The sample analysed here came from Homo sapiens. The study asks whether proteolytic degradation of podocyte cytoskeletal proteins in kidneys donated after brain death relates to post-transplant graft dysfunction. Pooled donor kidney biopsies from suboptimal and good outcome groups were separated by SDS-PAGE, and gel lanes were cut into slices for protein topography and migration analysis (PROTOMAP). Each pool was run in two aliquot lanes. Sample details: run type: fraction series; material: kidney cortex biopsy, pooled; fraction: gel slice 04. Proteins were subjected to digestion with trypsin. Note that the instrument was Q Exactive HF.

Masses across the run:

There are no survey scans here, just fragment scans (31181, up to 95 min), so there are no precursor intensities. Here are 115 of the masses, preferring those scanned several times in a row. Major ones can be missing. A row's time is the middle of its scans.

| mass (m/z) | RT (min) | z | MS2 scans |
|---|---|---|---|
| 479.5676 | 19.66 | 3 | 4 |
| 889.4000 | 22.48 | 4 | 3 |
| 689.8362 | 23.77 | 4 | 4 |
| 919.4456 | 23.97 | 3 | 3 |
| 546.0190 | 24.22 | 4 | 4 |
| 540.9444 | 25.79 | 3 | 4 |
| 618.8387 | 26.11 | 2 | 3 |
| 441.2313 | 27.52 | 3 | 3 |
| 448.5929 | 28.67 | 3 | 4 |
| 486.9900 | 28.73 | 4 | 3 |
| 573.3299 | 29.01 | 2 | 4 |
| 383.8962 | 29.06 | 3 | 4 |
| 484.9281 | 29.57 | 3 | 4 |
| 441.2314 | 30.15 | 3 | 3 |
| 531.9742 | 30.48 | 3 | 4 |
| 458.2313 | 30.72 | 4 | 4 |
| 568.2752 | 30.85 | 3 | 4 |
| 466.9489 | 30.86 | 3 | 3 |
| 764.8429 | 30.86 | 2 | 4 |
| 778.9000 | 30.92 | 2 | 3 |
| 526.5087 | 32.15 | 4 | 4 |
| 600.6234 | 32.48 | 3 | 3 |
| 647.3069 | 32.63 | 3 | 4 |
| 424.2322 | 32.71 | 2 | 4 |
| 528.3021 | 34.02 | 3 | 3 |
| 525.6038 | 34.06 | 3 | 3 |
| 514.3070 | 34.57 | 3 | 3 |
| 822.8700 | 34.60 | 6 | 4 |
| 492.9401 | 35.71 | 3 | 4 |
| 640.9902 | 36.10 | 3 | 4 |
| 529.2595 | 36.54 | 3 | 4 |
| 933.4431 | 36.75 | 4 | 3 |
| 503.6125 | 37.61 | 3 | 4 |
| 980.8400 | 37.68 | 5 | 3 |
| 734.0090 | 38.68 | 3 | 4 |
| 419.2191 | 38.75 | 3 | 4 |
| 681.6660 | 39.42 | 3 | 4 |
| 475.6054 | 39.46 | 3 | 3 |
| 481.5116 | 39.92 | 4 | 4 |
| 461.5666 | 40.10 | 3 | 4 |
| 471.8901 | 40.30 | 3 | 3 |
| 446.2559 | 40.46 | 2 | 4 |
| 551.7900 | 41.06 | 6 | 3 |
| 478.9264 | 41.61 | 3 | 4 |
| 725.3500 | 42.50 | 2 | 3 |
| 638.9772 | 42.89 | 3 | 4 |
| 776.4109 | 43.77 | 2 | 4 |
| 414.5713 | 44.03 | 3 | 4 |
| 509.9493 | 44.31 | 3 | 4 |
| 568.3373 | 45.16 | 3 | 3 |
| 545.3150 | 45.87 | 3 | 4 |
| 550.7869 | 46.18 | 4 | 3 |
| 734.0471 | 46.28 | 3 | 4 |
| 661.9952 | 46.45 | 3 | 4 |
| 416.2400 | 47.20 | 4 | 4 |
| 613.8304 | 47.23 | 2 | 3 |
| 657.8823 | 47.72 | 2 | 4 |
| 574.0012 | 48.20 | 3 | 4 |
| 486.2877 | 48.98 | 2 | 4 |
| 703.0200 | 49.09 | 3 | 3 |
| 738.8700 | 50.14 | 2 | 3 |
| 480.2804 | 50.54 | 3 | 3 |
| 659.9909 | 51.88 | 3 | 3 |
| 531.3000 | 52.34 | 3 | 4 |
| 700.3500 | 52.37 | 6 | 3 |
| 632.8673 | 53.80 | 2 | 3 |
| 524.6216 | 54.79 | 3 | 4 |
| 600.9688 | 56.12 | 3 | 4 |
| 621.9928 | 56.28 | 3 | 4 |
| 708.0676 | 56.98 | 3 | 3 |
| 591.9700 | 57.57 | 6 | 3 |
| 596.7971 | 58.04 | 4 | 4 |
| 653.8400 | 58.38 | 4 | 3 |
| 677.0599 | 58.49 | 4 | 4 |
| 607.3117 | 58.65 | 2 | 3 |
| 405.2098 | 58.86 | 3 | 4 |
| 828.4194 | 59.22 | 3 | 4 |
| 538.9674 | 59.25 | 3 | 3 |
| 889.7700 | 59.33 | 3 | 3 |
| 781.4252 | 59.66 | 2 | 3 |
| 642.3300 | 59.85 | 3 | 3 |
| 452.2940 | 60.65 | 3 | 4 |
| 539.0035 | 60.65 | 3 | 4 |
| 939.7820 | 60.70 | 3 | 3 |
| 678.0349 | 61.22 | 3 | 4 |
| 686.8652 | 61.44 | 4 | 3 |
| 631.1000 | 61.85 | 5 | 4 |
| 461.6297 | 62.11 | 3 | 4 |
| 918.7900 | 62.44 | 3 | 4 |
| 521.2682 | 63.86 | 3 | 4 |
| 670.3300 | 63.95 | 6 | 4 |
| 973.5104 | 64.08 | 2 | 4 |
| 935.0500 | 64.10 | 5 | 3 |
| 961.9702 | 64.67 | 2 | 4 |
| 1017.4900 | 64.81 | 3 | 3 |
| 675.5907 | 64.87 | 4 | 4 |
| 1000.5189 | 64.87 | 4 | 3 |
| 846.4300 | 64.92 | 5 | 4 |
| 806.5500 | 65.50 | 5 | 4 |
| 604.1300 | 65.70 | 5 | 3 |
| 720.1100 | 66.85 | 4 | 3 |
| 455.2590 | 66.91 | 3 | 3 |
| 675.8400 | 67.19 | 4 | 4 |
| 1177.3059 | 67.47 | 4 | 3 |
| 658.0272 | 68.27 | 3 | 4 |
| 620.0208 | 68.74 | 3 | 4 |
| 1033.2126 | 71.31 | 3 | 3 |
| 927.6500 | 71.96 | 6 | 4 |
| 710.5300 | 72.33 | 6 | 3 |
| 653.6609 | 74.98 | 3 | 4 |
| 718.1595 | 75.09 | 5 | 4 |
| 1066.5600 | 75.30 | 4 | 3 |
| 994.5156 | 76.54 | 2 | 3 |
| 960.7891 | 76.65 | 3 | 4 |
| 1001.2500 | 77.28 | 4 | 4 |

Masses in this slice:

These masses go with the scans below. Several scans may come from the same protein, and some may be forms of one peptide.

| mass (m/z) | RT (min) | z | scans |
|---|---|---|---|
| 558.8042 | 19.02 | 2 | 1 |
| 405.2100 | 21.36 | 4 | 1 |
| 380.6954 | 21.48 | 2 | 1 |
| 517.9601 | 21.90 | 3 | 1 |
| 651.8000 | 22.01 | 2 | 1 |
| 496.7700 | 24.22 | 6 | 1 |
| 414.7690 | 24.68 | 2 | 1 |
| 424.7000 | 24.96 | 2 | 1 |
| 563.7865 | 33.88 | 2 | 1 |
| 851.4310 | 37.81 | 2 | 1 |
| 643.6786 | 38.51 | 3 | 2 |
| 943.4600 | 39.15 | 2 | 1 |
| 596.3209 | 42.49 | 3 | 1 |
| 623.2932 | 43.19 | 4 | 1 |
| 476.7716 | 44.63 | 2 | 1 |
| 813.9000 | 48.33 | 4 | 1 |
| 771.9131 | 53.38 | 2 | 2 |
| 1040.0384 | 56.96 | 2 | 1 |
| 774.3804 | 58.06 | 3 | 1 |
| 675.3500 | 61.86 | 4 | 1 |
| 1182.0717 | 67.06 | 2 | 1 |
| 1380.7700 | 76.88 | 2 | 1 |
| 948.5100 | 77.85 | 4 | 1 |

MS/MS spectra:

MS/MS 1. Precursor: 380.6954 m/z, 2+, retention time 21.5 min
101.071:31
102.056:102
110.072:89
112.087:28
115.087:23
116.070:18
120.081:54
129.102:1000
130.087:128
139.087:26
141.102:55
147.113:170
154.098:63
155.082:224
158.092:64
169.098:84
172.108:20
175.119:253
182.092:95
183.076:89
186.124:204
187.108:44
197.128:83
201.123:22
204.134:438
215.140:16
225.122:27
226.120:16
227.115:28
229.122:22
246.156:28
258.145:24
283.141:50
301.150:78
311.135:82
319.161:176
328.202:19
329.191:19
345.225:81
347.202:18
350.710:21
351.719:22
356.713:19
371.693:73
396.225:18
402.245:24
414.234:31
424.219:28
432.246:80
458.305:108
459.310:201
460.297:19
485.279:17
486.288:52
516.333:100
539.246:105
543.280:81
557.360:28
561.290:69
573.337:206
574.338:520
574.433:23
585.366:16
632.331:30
Possible peptides:
* QAELDGK - 99%
From: Desmoplakin (DSP, P15924)
Identified fragments: 101.071 a1; 102.056 immonium E; 129.102 y1-H2O; 130.087 y1-NH3; 147.113 y1; 172.108 a2; 182.092 b2-H2O; 183.076 b2-NH3; 186.124 y2-H2O; 187.108 y2-NH3; 204.134 y2; 301.150 a3; 311.135 b3-H2O; 319.161 y3; 371.693 precursor-H2O²⁺; 414.234 y4-H2O; 424.219 b4-H2O; 432.246 y4; 539.246 b5-H2O; 543.280 y5-H2O; 561.290 y5; 632.331 y6

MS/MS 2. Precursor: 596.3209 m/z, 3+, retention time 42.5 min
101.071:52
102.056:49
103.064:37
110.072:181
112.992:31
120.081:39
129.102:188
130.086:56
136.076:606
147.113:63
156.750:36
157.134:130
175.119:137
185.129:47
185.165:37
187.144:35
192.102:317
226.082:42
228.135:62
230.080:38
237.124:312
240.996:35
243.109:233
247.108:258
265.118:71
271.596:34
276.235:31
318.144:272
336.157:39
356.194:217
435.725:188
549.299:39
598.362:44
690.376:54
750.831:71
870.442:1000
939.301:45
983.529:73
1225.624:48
Possible peptides:
* YTAILNQIPSHSSSIR - 90%
From: Collagen alpha-1(XIV) chain (COL14A1, Q05707)
Identified fragments: 101.071 immonium Q; 110.072 immonium H; 136.076 immonium Y; 157.134 int. AI-CO; 175.119 y1; 185.129 int. AI; 228.135 int. LN; 237.124 a2; 243.109 int. NQ; 247.108 b2-H2O; 265.118 b2; 318.144 b3-H2O; 336.157 b3; 356.194 int. LNQ; 435.725 y8²⁺; 549.299 y5; 870.442 y8; 983.529 y9; 1225.624 y11

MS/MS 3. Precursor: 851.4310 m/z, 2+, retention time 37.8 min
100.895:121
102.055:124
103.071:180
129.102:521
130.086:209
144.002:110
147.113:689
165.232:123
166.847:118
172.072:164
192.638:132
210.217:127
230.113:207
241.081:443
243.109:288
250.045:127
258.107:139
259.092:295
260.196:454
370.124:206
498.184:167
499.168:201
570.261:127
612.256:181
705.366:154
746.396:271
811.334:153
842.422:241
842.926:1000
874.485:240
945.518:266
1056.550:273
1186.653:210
Possible peptides:
* QEEELQAKDEELLK - 99%
From: Myosin-10 (MYH10, P35580)
Identified fragments: 102.055 immonium E; 129.102 y1-H2O; 130.086 y1-NH3; 147.113 y1; 230.113 a2; 241.081 b2-NH3; 258.107 b2; 259.092 int. EE; 260.196 y2; 370.124 b3-NH3; 498.184 b4-H2O; 499.168 b4-NH3; 612.256 b5-NH3; 746.396 y6; 811.334 b7-NH3; 842.422 precursor-H2O²⁺; 842.926 precursor-NH3²⁺; 874.485 y7; 945.518 y8; 1056.550 y9-NH3; 1186.653 y10

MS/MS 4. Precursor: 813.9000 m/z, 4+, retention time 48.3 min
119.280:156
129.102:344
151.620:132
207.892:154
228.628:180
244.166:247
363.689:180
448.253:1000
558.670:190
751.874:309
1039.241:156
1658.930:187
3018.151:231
Possible peptides:
* KSDVEYENGPQM(ox)EFQKVTTGAVRPSDPPK picked at isotope +2 - 20%
* KSDVEYEN(deam)GPQM(ox)EFQKVTTGAVRPSDPPK picked at isotope +1 - 15%
* VKVWTSGQVEEYDLDADDINSRVEMKPK picked at isotope +1 - 10%
* KSDVEYENGP(ox)QMEFQKVTTGAVRPSDPPK picked at isotope +2 - 5%
* another sequence or form - 50%
From: Sickle tail protein homolog (KIAA1217, Q5T5P2), if the peptide is right
Identified fragments, assuming the first: 129.102 y1-H2O; 228.628 y4²⁺; 244.166 y2; 448.253 y8²⁺

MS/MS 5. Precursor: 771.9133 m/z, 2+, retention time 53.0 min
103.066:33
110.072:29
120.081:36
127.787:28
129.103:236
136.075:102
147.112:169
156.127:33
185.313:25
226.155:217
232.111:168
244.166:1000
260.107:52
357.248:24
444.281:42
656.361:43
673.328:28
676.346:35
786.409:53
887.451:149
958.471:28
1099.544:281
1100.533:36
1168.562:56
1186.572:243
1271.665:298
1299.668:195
Possible peptides:
* (ac)-GPKVKGDM(ox)DISLPK - 30%
* (ac)-GP(ox)KVKGDMDISLPK - 5%
* another sequence or form - 65%
From: Neuroblast differentiation-associated protein AHNAK (AHNAK, Q09666), if the peptide is right
Identified fragments, assuming the first: 129.103 y1-H2O; 147.112 y1; 226.155 y2-H2O; 244.166 y2; 357.248 y3; 444.281 y4; 1099.544 b10; 1168.562 b11-H2O; 1186.572 b11; 1271.665 a12; 1299.668 b12

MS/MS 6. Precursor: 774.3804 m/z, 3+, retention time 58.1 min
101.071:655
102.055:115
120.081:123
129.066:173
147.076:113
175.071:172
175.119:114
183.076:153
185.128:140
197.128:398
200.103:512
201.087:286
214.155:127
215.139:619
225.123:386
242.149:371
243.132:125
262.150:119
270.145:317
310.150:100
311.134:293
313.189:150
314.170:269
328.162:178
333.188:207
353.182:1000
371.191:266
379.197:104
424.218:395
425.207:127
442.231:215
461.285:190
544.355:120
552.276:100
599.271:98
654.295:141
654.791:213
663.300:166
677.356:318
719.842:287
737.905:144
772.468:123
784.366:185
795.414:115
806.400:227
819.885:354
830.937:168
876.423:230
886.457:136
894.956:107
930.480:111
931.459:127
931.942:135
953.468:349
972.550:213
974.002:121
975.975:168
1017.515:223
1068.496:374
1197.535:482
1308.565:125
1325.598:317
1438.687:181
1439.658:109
Possible peptides:
* ELQAQIAELQEDFESEKASR - 99%
From: Myosin-10 (MYH10, P35580)
Identified fragments: 101.071 immonium Q; 102.055 a1; 120.081 immonium F; 175.119 y1; 183.076 int. AE-H2O; 185.128 int. IA; 200.103 int. QA; 201.087 int. AE; 214.155 int. LQ-CO; 215.139 a2; 225.123 b2-H2O; 242.149 int. LQ; 243.132 b2; 262.150 y2; 313.189 int. LQA; 314.170 int. IAE; 328.162 int. QAQ; 333.188 y3; 353.182 b3-H2O; 371.191 b3; 424.218 b4-H2O; 425.207 b4-NH3; 442.231 b4; 461.285 y4; 552.276 b5-H2O; 599.271 y10²⁺; 654.295 y11-H2O²⁺; 654.791 y11-NH3²⁺; 663.300 y11²⁺; 677.356 y6; 719.842 y12²⁺; 784.366 y13²⁺; 806.400 y7; 819.885 y14²⁺; 876.423 y15²⁺; 931.459 y16-H2O²⁺; 931.942 y16-NH3²⁺; 953.468 y8; 975.975 y17²⁺; 1068.496 y9; 1197.535 y10; 1308.565 y11-NH3; 1325.598 y11; 1438.687 y12

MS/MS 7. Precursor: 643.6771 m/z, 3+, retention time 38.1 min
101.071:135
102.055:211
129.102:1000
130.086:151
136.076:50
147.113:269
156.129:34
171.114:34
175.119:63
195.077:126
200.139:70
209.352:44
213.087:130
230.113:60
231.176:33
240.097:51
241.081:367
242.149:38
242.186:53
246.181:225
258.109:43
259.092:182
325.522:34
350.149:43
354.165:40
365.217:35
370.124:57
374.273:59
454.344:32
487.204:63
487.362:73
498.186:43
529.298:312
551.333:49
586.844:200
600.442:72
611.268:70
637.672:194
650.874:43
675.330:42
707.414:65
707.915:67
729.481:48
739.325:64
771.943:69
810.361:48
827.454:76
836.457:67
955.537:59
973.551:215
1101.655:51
Relative to scan 3, this peptide measures about 227.16 Da heavier. Recurring here: scan 3's b2 and y1. Moved by the same mass: scan 3's y2 to 487.362 (y4 here), y6 to 973.551 (y8 here), y7 to 1101.655 (y9 here).
Possible peptides:
* QEEELQAKDEELLKVK - 99%
From: Myosin-10 (MYH10, P35580)
Identified fragments: 101.071 a1; 102.055 immonium E; 129.102 y1-H2O; 130.086 y1-NH3; 147.113 y1; 200.139 int. AK; 230.113 a2; 240.097 b2-H2O; 241.081 b2-NH3; 242.149 int. LQ; 242.186 int. LK; 246.181 y2; 258.109 b2; 259.092 int. EE; 370.124 b3-NH3; 374.273 y3; 487.204 int. DEEL; 487.362 y4; 498.186 b4-H2O; 551.333 y9²⁺; 586.844 y10²⁺; 600.442 y5; 611.268 b5-H2O; 637.672 precursor-H2O³⁺; 650.874 y11²⁺; 707.414 y12²⁺; 707.915 y12²⁺ M+1; 729.481 y6; 739.325 b6-H2O; 771.943 y13²⁺; 810.361 b7-H2O; 827.454 y14-H2O²⁺; 836.457 y14²⁺; 955.537 y8-H2O; 973.551 y8; 1101.655 y9

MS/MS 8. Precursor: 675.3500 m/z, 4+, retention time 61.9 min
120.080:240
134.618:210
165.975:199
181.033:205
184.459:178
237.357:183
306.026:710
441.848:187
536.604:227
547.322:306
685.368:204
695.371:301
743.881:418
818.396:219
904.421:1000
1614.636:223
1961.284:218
Possible peptides:
* LDRWDFAPPLPSDTFALAHTATVR picked at isotope +1 - 60%
* another sequence or form - 40%
From: Kelch domain-containing protein 7A (KLHDC7A, Q5VTJ3), if the peptide is right
Identified fragments: 120.080 immonium F; 547.322 y5; 695.371 y13²⁺; 743.881 y14²⁺; 904.421 b7

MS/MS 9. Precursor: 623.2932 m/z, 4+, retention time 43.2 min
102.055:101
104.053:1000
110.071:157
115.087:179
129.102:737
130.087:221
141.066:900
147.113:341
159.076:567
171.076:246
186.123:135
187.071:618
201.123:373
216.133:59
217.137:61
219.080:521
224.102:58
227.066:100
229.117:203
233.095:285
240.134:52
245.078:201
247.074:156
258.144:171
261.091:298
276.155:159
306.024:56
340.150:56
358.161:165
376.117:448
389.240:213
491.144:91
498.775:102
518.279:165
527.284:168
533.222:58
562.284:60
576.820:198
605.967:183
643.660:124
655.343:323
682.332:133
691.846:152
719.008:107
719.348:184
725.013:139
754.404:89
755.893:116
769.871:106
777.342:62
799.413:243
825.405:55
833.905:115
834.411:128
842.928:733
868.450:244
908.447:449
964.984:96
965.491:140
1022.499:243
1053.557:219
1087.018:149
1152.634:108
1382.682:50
Possible peptides:
* ADMEDLMSSKDDVGKNVHELEK - 99%
From: Myosin-10 (MYH10, P35580)
Identified fragments: 102.055 immonium E; 104.053 immonium M; 110.071 immonium H; 129.102 y1-H2O; 130.087 y1-NH3; 147.113 y1; 159.076 a2; 186.123 int. GK; 187.071 b2; 201.123 int. DL-CO; 216.133 int. SK; 219.080 int. MS; 229.117 int. DL; 233.095 int. ME-CO; 247.074 int. DM; 258.144 y2-H2O; 261.091 int. ME; 276.155 y2; 340.150 int. EDL-H2O; 358.161 int. EDL; 376.117 int. DME; 389.240 y3; 491.144 int. DMED; 498.775 y8²⁺; 518.279 y4; 527.284 y9²⁺; 562.284 y15³⁺; 576.820 y10²⁺; 605.967 y16³⁺; 643.660 y17³⁺; 655.343 y5; 691.846 y12²⁺; 725.013 y19³⁺; 754.404 y6; 755.893 y13²⁺; 799.413 y14²⁺; 834.411 y15-NH3²⁺; 842.928 y15²⁺; 868.450 y7; 908.447 y16²⁺; 964.984 y17²⁺; 965.491 y17²⁺ M+1; 1022.499 y18²⁺; 1053.557 y9; 1087.018 y19²⁺; 1152.634 y10; 1382.682 y12

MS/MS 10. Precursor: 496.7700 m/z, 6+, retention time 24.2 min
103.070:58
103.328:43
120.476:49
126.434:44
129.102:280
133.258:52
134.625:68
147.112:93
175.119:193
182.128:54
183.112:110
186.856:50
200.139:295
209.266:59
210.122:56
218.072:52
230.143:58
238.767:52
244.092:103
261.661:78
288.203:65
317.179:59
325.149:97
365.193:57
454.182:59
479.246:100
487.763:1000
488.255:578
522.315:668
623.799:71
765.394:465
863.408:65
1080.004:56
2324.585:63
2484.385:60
Possible peptides: no peptide assigned

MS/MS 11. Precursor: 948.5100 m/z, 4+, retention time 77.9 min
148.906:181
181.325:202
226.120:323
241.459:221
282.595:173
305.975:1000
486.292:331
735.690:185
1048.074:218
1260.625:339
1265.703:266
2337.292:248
Possible peptides:
* GSIMLDREASSLPQLVEMIVDHQIETGLLKPELK picked at isotope +1 - 60%
* another sequence or form - 40%
From: Electrogenic sodium bicarbonate cotransporter 1 (SLC4A4, Q9Y6R1), if the peptide is right
Identified fragments: 486.292 y4; 1260.625 b12; 1265.703 y22²⁺

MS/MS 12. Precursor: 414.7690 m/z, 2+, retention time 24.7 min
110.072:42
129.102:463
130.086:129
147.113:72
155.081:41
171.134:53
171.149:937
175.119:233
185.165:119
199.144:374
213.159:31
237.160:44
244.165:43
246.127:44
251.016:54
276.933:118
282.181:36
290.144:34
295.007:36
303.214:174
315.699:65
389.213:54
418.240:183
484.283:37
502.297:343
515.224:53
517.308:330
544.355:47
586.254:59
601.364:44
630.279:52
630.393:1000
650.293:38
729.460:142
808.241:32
Possible peptides:
* VVLVDRK - 99%
From: Desmoplakin (DSP, P15924)
Identified fragments: 129.102 y1-H2O; 130.086 y1-NH3; 147.113 y1; 171.149 a2; 185.165 int. VL-CO; 199.144 b2; 213.159 int. VL; 303.214 y2; 315.699 y5²⁺; 418.240 y3; 484.283 int. LVDR; 517.308 y4; 630.393 y5; 729.460 y6

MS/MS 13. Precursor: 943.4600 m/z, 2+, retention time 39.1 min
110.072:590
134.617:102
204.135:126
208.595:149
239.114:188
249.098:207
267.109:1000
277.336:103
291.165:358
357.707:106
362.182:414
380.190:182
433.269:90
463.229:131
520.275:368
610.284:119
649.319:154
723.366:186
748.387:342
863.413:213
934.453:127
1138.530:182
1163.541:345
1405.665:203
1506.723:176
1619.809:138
Possible peptides:
* HELTEISNVDVETQSGK - 99%
From: Neuroblast differentiation-associated protein AHNAK (AHNAK, Q09666)
Identified fragments: 110.072 immonium H; 204.135 y2; 239.114 a2; 249.098 b2-H2O; 267.109 b2; 291.165 y3; 362.182 b3-H2O; 380.190 b3; 463.229 b4-H2O; 520.275 y5; 610.284 b5; 649.319 y6; 723.366 b6; 748.387 y7; 863.413 y8; 934.453 precursor-H2O²⁺; 1138.530 b10; 1163.541 y11; 1405.665 y13; 1506.723 y14; 1619.809 y15

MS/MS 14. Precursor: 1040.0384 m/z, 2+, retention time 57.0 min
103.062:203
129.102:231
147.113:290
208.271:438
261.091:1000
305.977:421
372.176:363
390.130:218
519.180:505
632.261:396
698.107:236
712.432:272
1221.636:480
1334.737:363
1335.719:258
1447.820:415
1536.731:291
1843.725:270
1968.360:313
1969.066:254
Possible peptides:
* MEEEILLLEDQNSKFIK - 90%
From: Myosin-10 (MYH10, P35580)
Identified fragments: 129.102 y1-H2O; 147.113 y1; 261.091 b2; 372.176 int. EEI; 390.130 b3; 519.180 b4; 632.261 b5; 1221.636 y10; 1334.737 y11; 1447.820 y12

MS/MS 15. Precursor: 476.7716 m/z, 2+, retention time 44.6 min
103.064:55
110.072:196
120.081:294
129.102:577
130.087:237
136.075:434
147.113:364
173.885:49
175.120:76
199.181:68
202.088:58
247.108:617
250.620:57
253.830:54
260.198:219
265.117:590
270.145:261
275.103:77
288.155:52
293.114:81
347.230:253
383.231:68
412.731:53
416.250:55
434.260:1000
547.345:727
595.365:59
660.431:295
Possible peptides:
* EYIISSLK - 99%
From: Sodium-dependent phosphate transport protein 4 (SLC17A3, O00476)
Identified fragments: 129.102 y1-H2O; 130.087 y1-NH3; 136.075 immonium Y; 147.113 y1; 260.198 y2; 265.117 a2; 270.145 int. ISS-H2O; 275.103 b2-H2O; 288.155 int. ISS; 293.114 b2; 347.230 y3; 416.250 y4-H2O; 434.260 y4; 547.345 y5; 660.431 y6

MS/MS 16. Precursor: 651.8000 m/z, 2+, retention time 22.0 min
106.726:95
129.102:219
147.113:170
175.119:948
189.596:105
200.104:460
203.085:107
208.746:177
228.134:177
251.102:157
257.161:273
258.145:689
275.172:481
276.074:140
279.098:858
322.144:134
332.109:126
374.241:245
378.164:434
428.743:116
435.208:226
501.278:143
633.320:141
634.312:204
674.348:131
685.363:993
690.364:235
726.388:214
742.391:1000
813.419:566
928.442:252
Possible peptides:
* ASSEDAGPSPQTR - 99%
From: Sickle tail protein homolog (KIAA1217, Q5T5P2)
Identified fragments: 175.119 y1; 332.109 int. SED; 501.278 y4; 685.363 y6; 742.391 y7; 813.419 y8; 928.442 y9

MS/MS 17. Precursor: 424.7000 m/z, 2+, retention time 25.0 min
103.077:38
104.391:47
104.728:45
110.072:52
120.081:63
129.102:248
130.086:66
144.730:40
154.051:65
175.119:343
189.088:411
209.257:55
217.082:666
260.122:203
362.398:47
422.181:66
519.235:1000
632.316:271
Possible peptides:
* SELPSC(cam)R - 98%
From: Echinoderm microtubule-associated protein-like 2 (EML2, O95834)
Identified fragments: 175.119 y1; 189.088 a2; 217.082 b2; 260.122 y4²⁺; 422.181 y3; 519.235 y4; 632.316 y5

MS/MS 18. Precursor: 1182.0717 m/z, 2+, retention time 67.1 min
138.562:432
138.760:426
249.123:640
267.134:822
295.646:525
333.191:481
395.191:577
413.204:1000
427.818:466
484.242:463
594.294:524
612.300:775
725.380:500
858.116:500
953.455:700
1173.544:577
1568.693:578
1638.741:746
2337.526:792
Possible peptides:
* (ac)-ELQAQIAELQEDFESEKASR - 40%
* another sequence or form - 60%
From: Myosin-10 (MYH10, P35580), if the peptide is right
Identified fragments: 267.134 b2-H2O; 333.191 y3; 395.191 b3-H2O; 413.204 b3; 484.242 b4; 594.294 b5-H2O; 612.300 b5; 725.380 b6; 953.455 y8; 1173.544 precursor-NH3²⁺; 1638.741 y14

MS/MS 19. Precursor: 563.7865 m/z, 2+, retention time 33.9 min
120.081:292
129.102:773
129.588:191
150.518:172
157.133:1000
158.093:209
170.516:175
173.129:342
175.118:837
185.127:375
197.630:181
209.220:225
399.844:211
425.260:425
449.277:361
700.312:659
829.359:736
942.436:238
Possible peptides:
* ALLEC(cam)DHLR - 99%
From: Solute carrier family 2, facilitated glucose transporter member 9 (SLC2A9, Q9NRM0)
Identified fragments: 157.133 a2; 158.093 y1-NH3; 175.118 y1; 185.127 b2; 425.260 y3; 700.312 y5; 829.359 y6; 942.436 y7

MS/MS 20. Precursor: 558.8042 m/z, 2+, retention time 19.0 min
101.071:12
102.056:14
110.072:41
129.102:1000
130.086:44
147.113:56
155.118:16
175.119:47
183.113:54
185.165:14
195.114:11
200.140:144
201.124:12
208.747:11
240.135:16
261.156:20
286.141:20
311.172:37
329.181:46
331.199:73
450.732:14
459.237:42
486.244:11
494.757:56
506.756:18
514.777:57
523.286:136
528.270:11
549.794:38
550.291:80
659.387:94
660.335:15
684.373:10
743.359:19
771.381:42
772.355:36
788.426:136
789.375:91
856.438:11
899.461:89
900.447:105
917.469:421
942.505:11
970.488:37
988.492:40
Possible peptides:
* AKEEERLNK - 99%
From: Very-long-chain (3R)-3-hydroxyacyl-CoA dehydratase 3 (HACD3, Q9P035)
Identified fragments: 102.056 immonium E; 129.102 y1-H2O; 130.086 y1-NH3; 147.113 y1; 183.113 b2-NH3; 200.140 b2; 261.156 y2; 311.172 b3-H2O; 329.181 b3; 450.732 y7-NH3²⁺; 459.237 y7²⁺; 514.777 y8-NH3²⁺; 523.286 y8²⁺; 549.794 precursor-H2O²⁺; 550.291 precursor-NH3²⁺; 659.387 y5; 743.359 b6; 788.426 y6; 856.438 b7; 899.461 y7-H2O; 900.447 y7-NH3; 917.469 y7; 942.505 a8; 970.488 b8

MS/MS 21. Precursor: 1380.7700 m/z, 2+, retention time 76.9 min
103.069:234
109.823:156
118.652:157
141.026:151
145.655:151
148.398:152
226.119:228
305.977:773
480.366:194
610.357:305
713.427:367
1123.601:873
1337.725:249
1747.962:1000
Possible peptides:
* SFPAPQGTLLPTVLTLPTPDLPQTRV picked at isotope +1 - 55%
* another sequence or form - 45%
From: Kelch domain-containing protein 7A (KLHDC7A, Q5VTJ3), if the peptide is right
Identified fragments: 226.119 int. PQ; 610.357 int. PQGTLL; 713.427 y6; 1123.601 y10; 1337.725 y12; 1747.962 y16

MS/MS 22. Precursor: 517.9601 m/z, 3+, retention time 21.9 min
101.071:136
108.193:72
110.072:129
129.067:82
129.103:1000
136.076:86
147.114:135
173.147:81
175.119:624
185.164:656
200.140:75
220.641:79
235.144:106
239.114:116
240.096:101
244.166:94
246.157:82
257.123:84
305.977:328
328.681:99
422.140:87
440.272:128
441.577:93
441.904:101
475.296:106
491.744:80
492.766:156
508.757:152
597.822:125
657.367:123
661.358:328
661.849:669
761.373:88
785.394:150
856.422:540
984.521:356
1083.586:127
Possible peptides:
* VLQQVKAESEHKR - 99%
From: Myosin-10 (MYH10, P35580)
Identified fragments: 101.071 immonium Q; 110.072 immonium H; 175.119 y1; 185.164 a2; 200.140 int. KA; 220.641 y3²⁺; 257.123 int. QQ; 328.681 y5²⁺; 440.272 y3; 492.766 y8²⁺; 597.822 y10-NH3²⁺; 661.358 y11-H2O²⁺; 661.849 y11-NH3²⁺; 785.394 y6; 856.422 y7; 984.521 y8; 1083.586 y9

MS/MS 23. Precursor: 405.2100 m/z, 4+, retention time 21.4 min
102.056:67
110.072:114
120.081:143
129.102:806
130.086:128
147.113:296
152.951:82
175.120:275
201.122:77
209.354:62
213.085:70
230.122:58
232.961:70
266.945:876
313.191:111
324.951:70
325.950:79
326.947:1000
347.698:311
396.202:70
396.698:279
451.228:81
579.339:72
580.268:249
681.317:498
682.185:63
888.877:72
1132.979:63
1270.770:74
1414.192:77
Possible peptides: unidentified

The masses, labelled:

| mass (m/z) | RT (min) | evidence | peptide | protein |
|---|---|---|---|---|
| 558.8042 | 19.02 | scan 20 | AKEEERLNK | HACD3 |
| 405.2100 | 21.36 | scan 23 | no label | - |
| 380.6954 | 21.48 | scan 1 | QAELDGK | DSP |
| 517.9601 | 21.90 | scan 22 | VLQQVKAESEHKR | MYH10 |
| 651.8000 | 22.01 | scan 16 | ASSEDAGPSPQTR | KIAA1217 |
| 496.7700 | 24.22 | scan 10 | no label | - |
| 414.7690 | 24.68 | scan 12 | VVLVDRK | DSP |
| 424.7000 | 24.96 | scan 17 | SELPSC(cam)R | EML2 |
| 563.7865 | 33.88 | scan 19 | ALLEC(cam)DHLR | SLC2A9 |
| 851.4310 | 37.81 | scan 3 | QEEELQAKDEELLK | MYH10 |
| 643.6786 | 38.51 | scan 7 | QEEELQAKDEELLKVK | MYH10 |
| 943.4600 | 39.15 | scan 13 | HELTEISNVDVETQSGK | AHNAK |
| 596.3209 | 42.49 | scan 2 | YTAILNQIPSHSSSIR | COL14A1 |
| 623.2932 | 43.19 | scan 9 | ADMEDLMSSKDDVGKNVHELEK | MYH10 |
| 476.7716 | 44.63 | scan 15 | EYIISSLK | SLC17A3 |
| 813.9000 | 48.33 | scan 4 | KSDVEYENGPQM(ox)EFQKVTTGAVRPSDPPK picked at isotope +2 (only a guess) | KIAA1217, if the peptide is right |
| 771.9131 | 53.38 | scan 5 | (ac)-GPKVKGDM(ox)DISLPK (only a guess) | AHNAK, if the peptide is right |
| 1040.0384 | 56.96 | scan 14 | MEEEILLLEDQNSKFIK | MYH10 |
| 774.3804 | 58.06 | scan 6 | ELQAQIAELQEDFESEKASR | MYH10 |
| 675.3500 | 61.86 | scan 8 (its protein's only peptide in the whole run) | LDRWDFAPPLPSDTFALAHTATVR picked at isotope +1 (uncertain) | KLHDC7A, if the peptide is right (rests on one peptide) |
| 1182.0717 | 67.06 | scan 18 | (ac)-ELQAQIAELQEDFESEKASR (only a guess) | MYH10, if the peptide is right |
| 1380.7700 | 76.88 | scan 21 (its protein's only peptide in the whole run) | SFPAPQGTLLPTVLTLPTPDLPQTRV picked at isotope +1 (uncertain) | KLHDC7A, if the peptide is right (rests on one peptide) |
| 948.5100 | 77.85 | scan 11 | GSIMLDREASSLPQLVEMIVDHQIETGLLKPELK picked at isotope +1 (uncertain) | SLC4A4, if the peptide is right |

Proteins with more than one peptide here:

- Scans 1 and 12: 2 peptides of Desmoplakin (DSP, P15924). These scans cover residues 1085-1091 and 2517-2523 of its 2871 residues.
- Scans 3, 6, 7, 9, 14 and 22: 6 peptides of Myosin-10 (MYH10, P35580). These scans cover residues 850-865, 983-999, 1115-1134, 1242-1254 and 1511-1532 of its 1976 residues. Scan 18 may belong here too.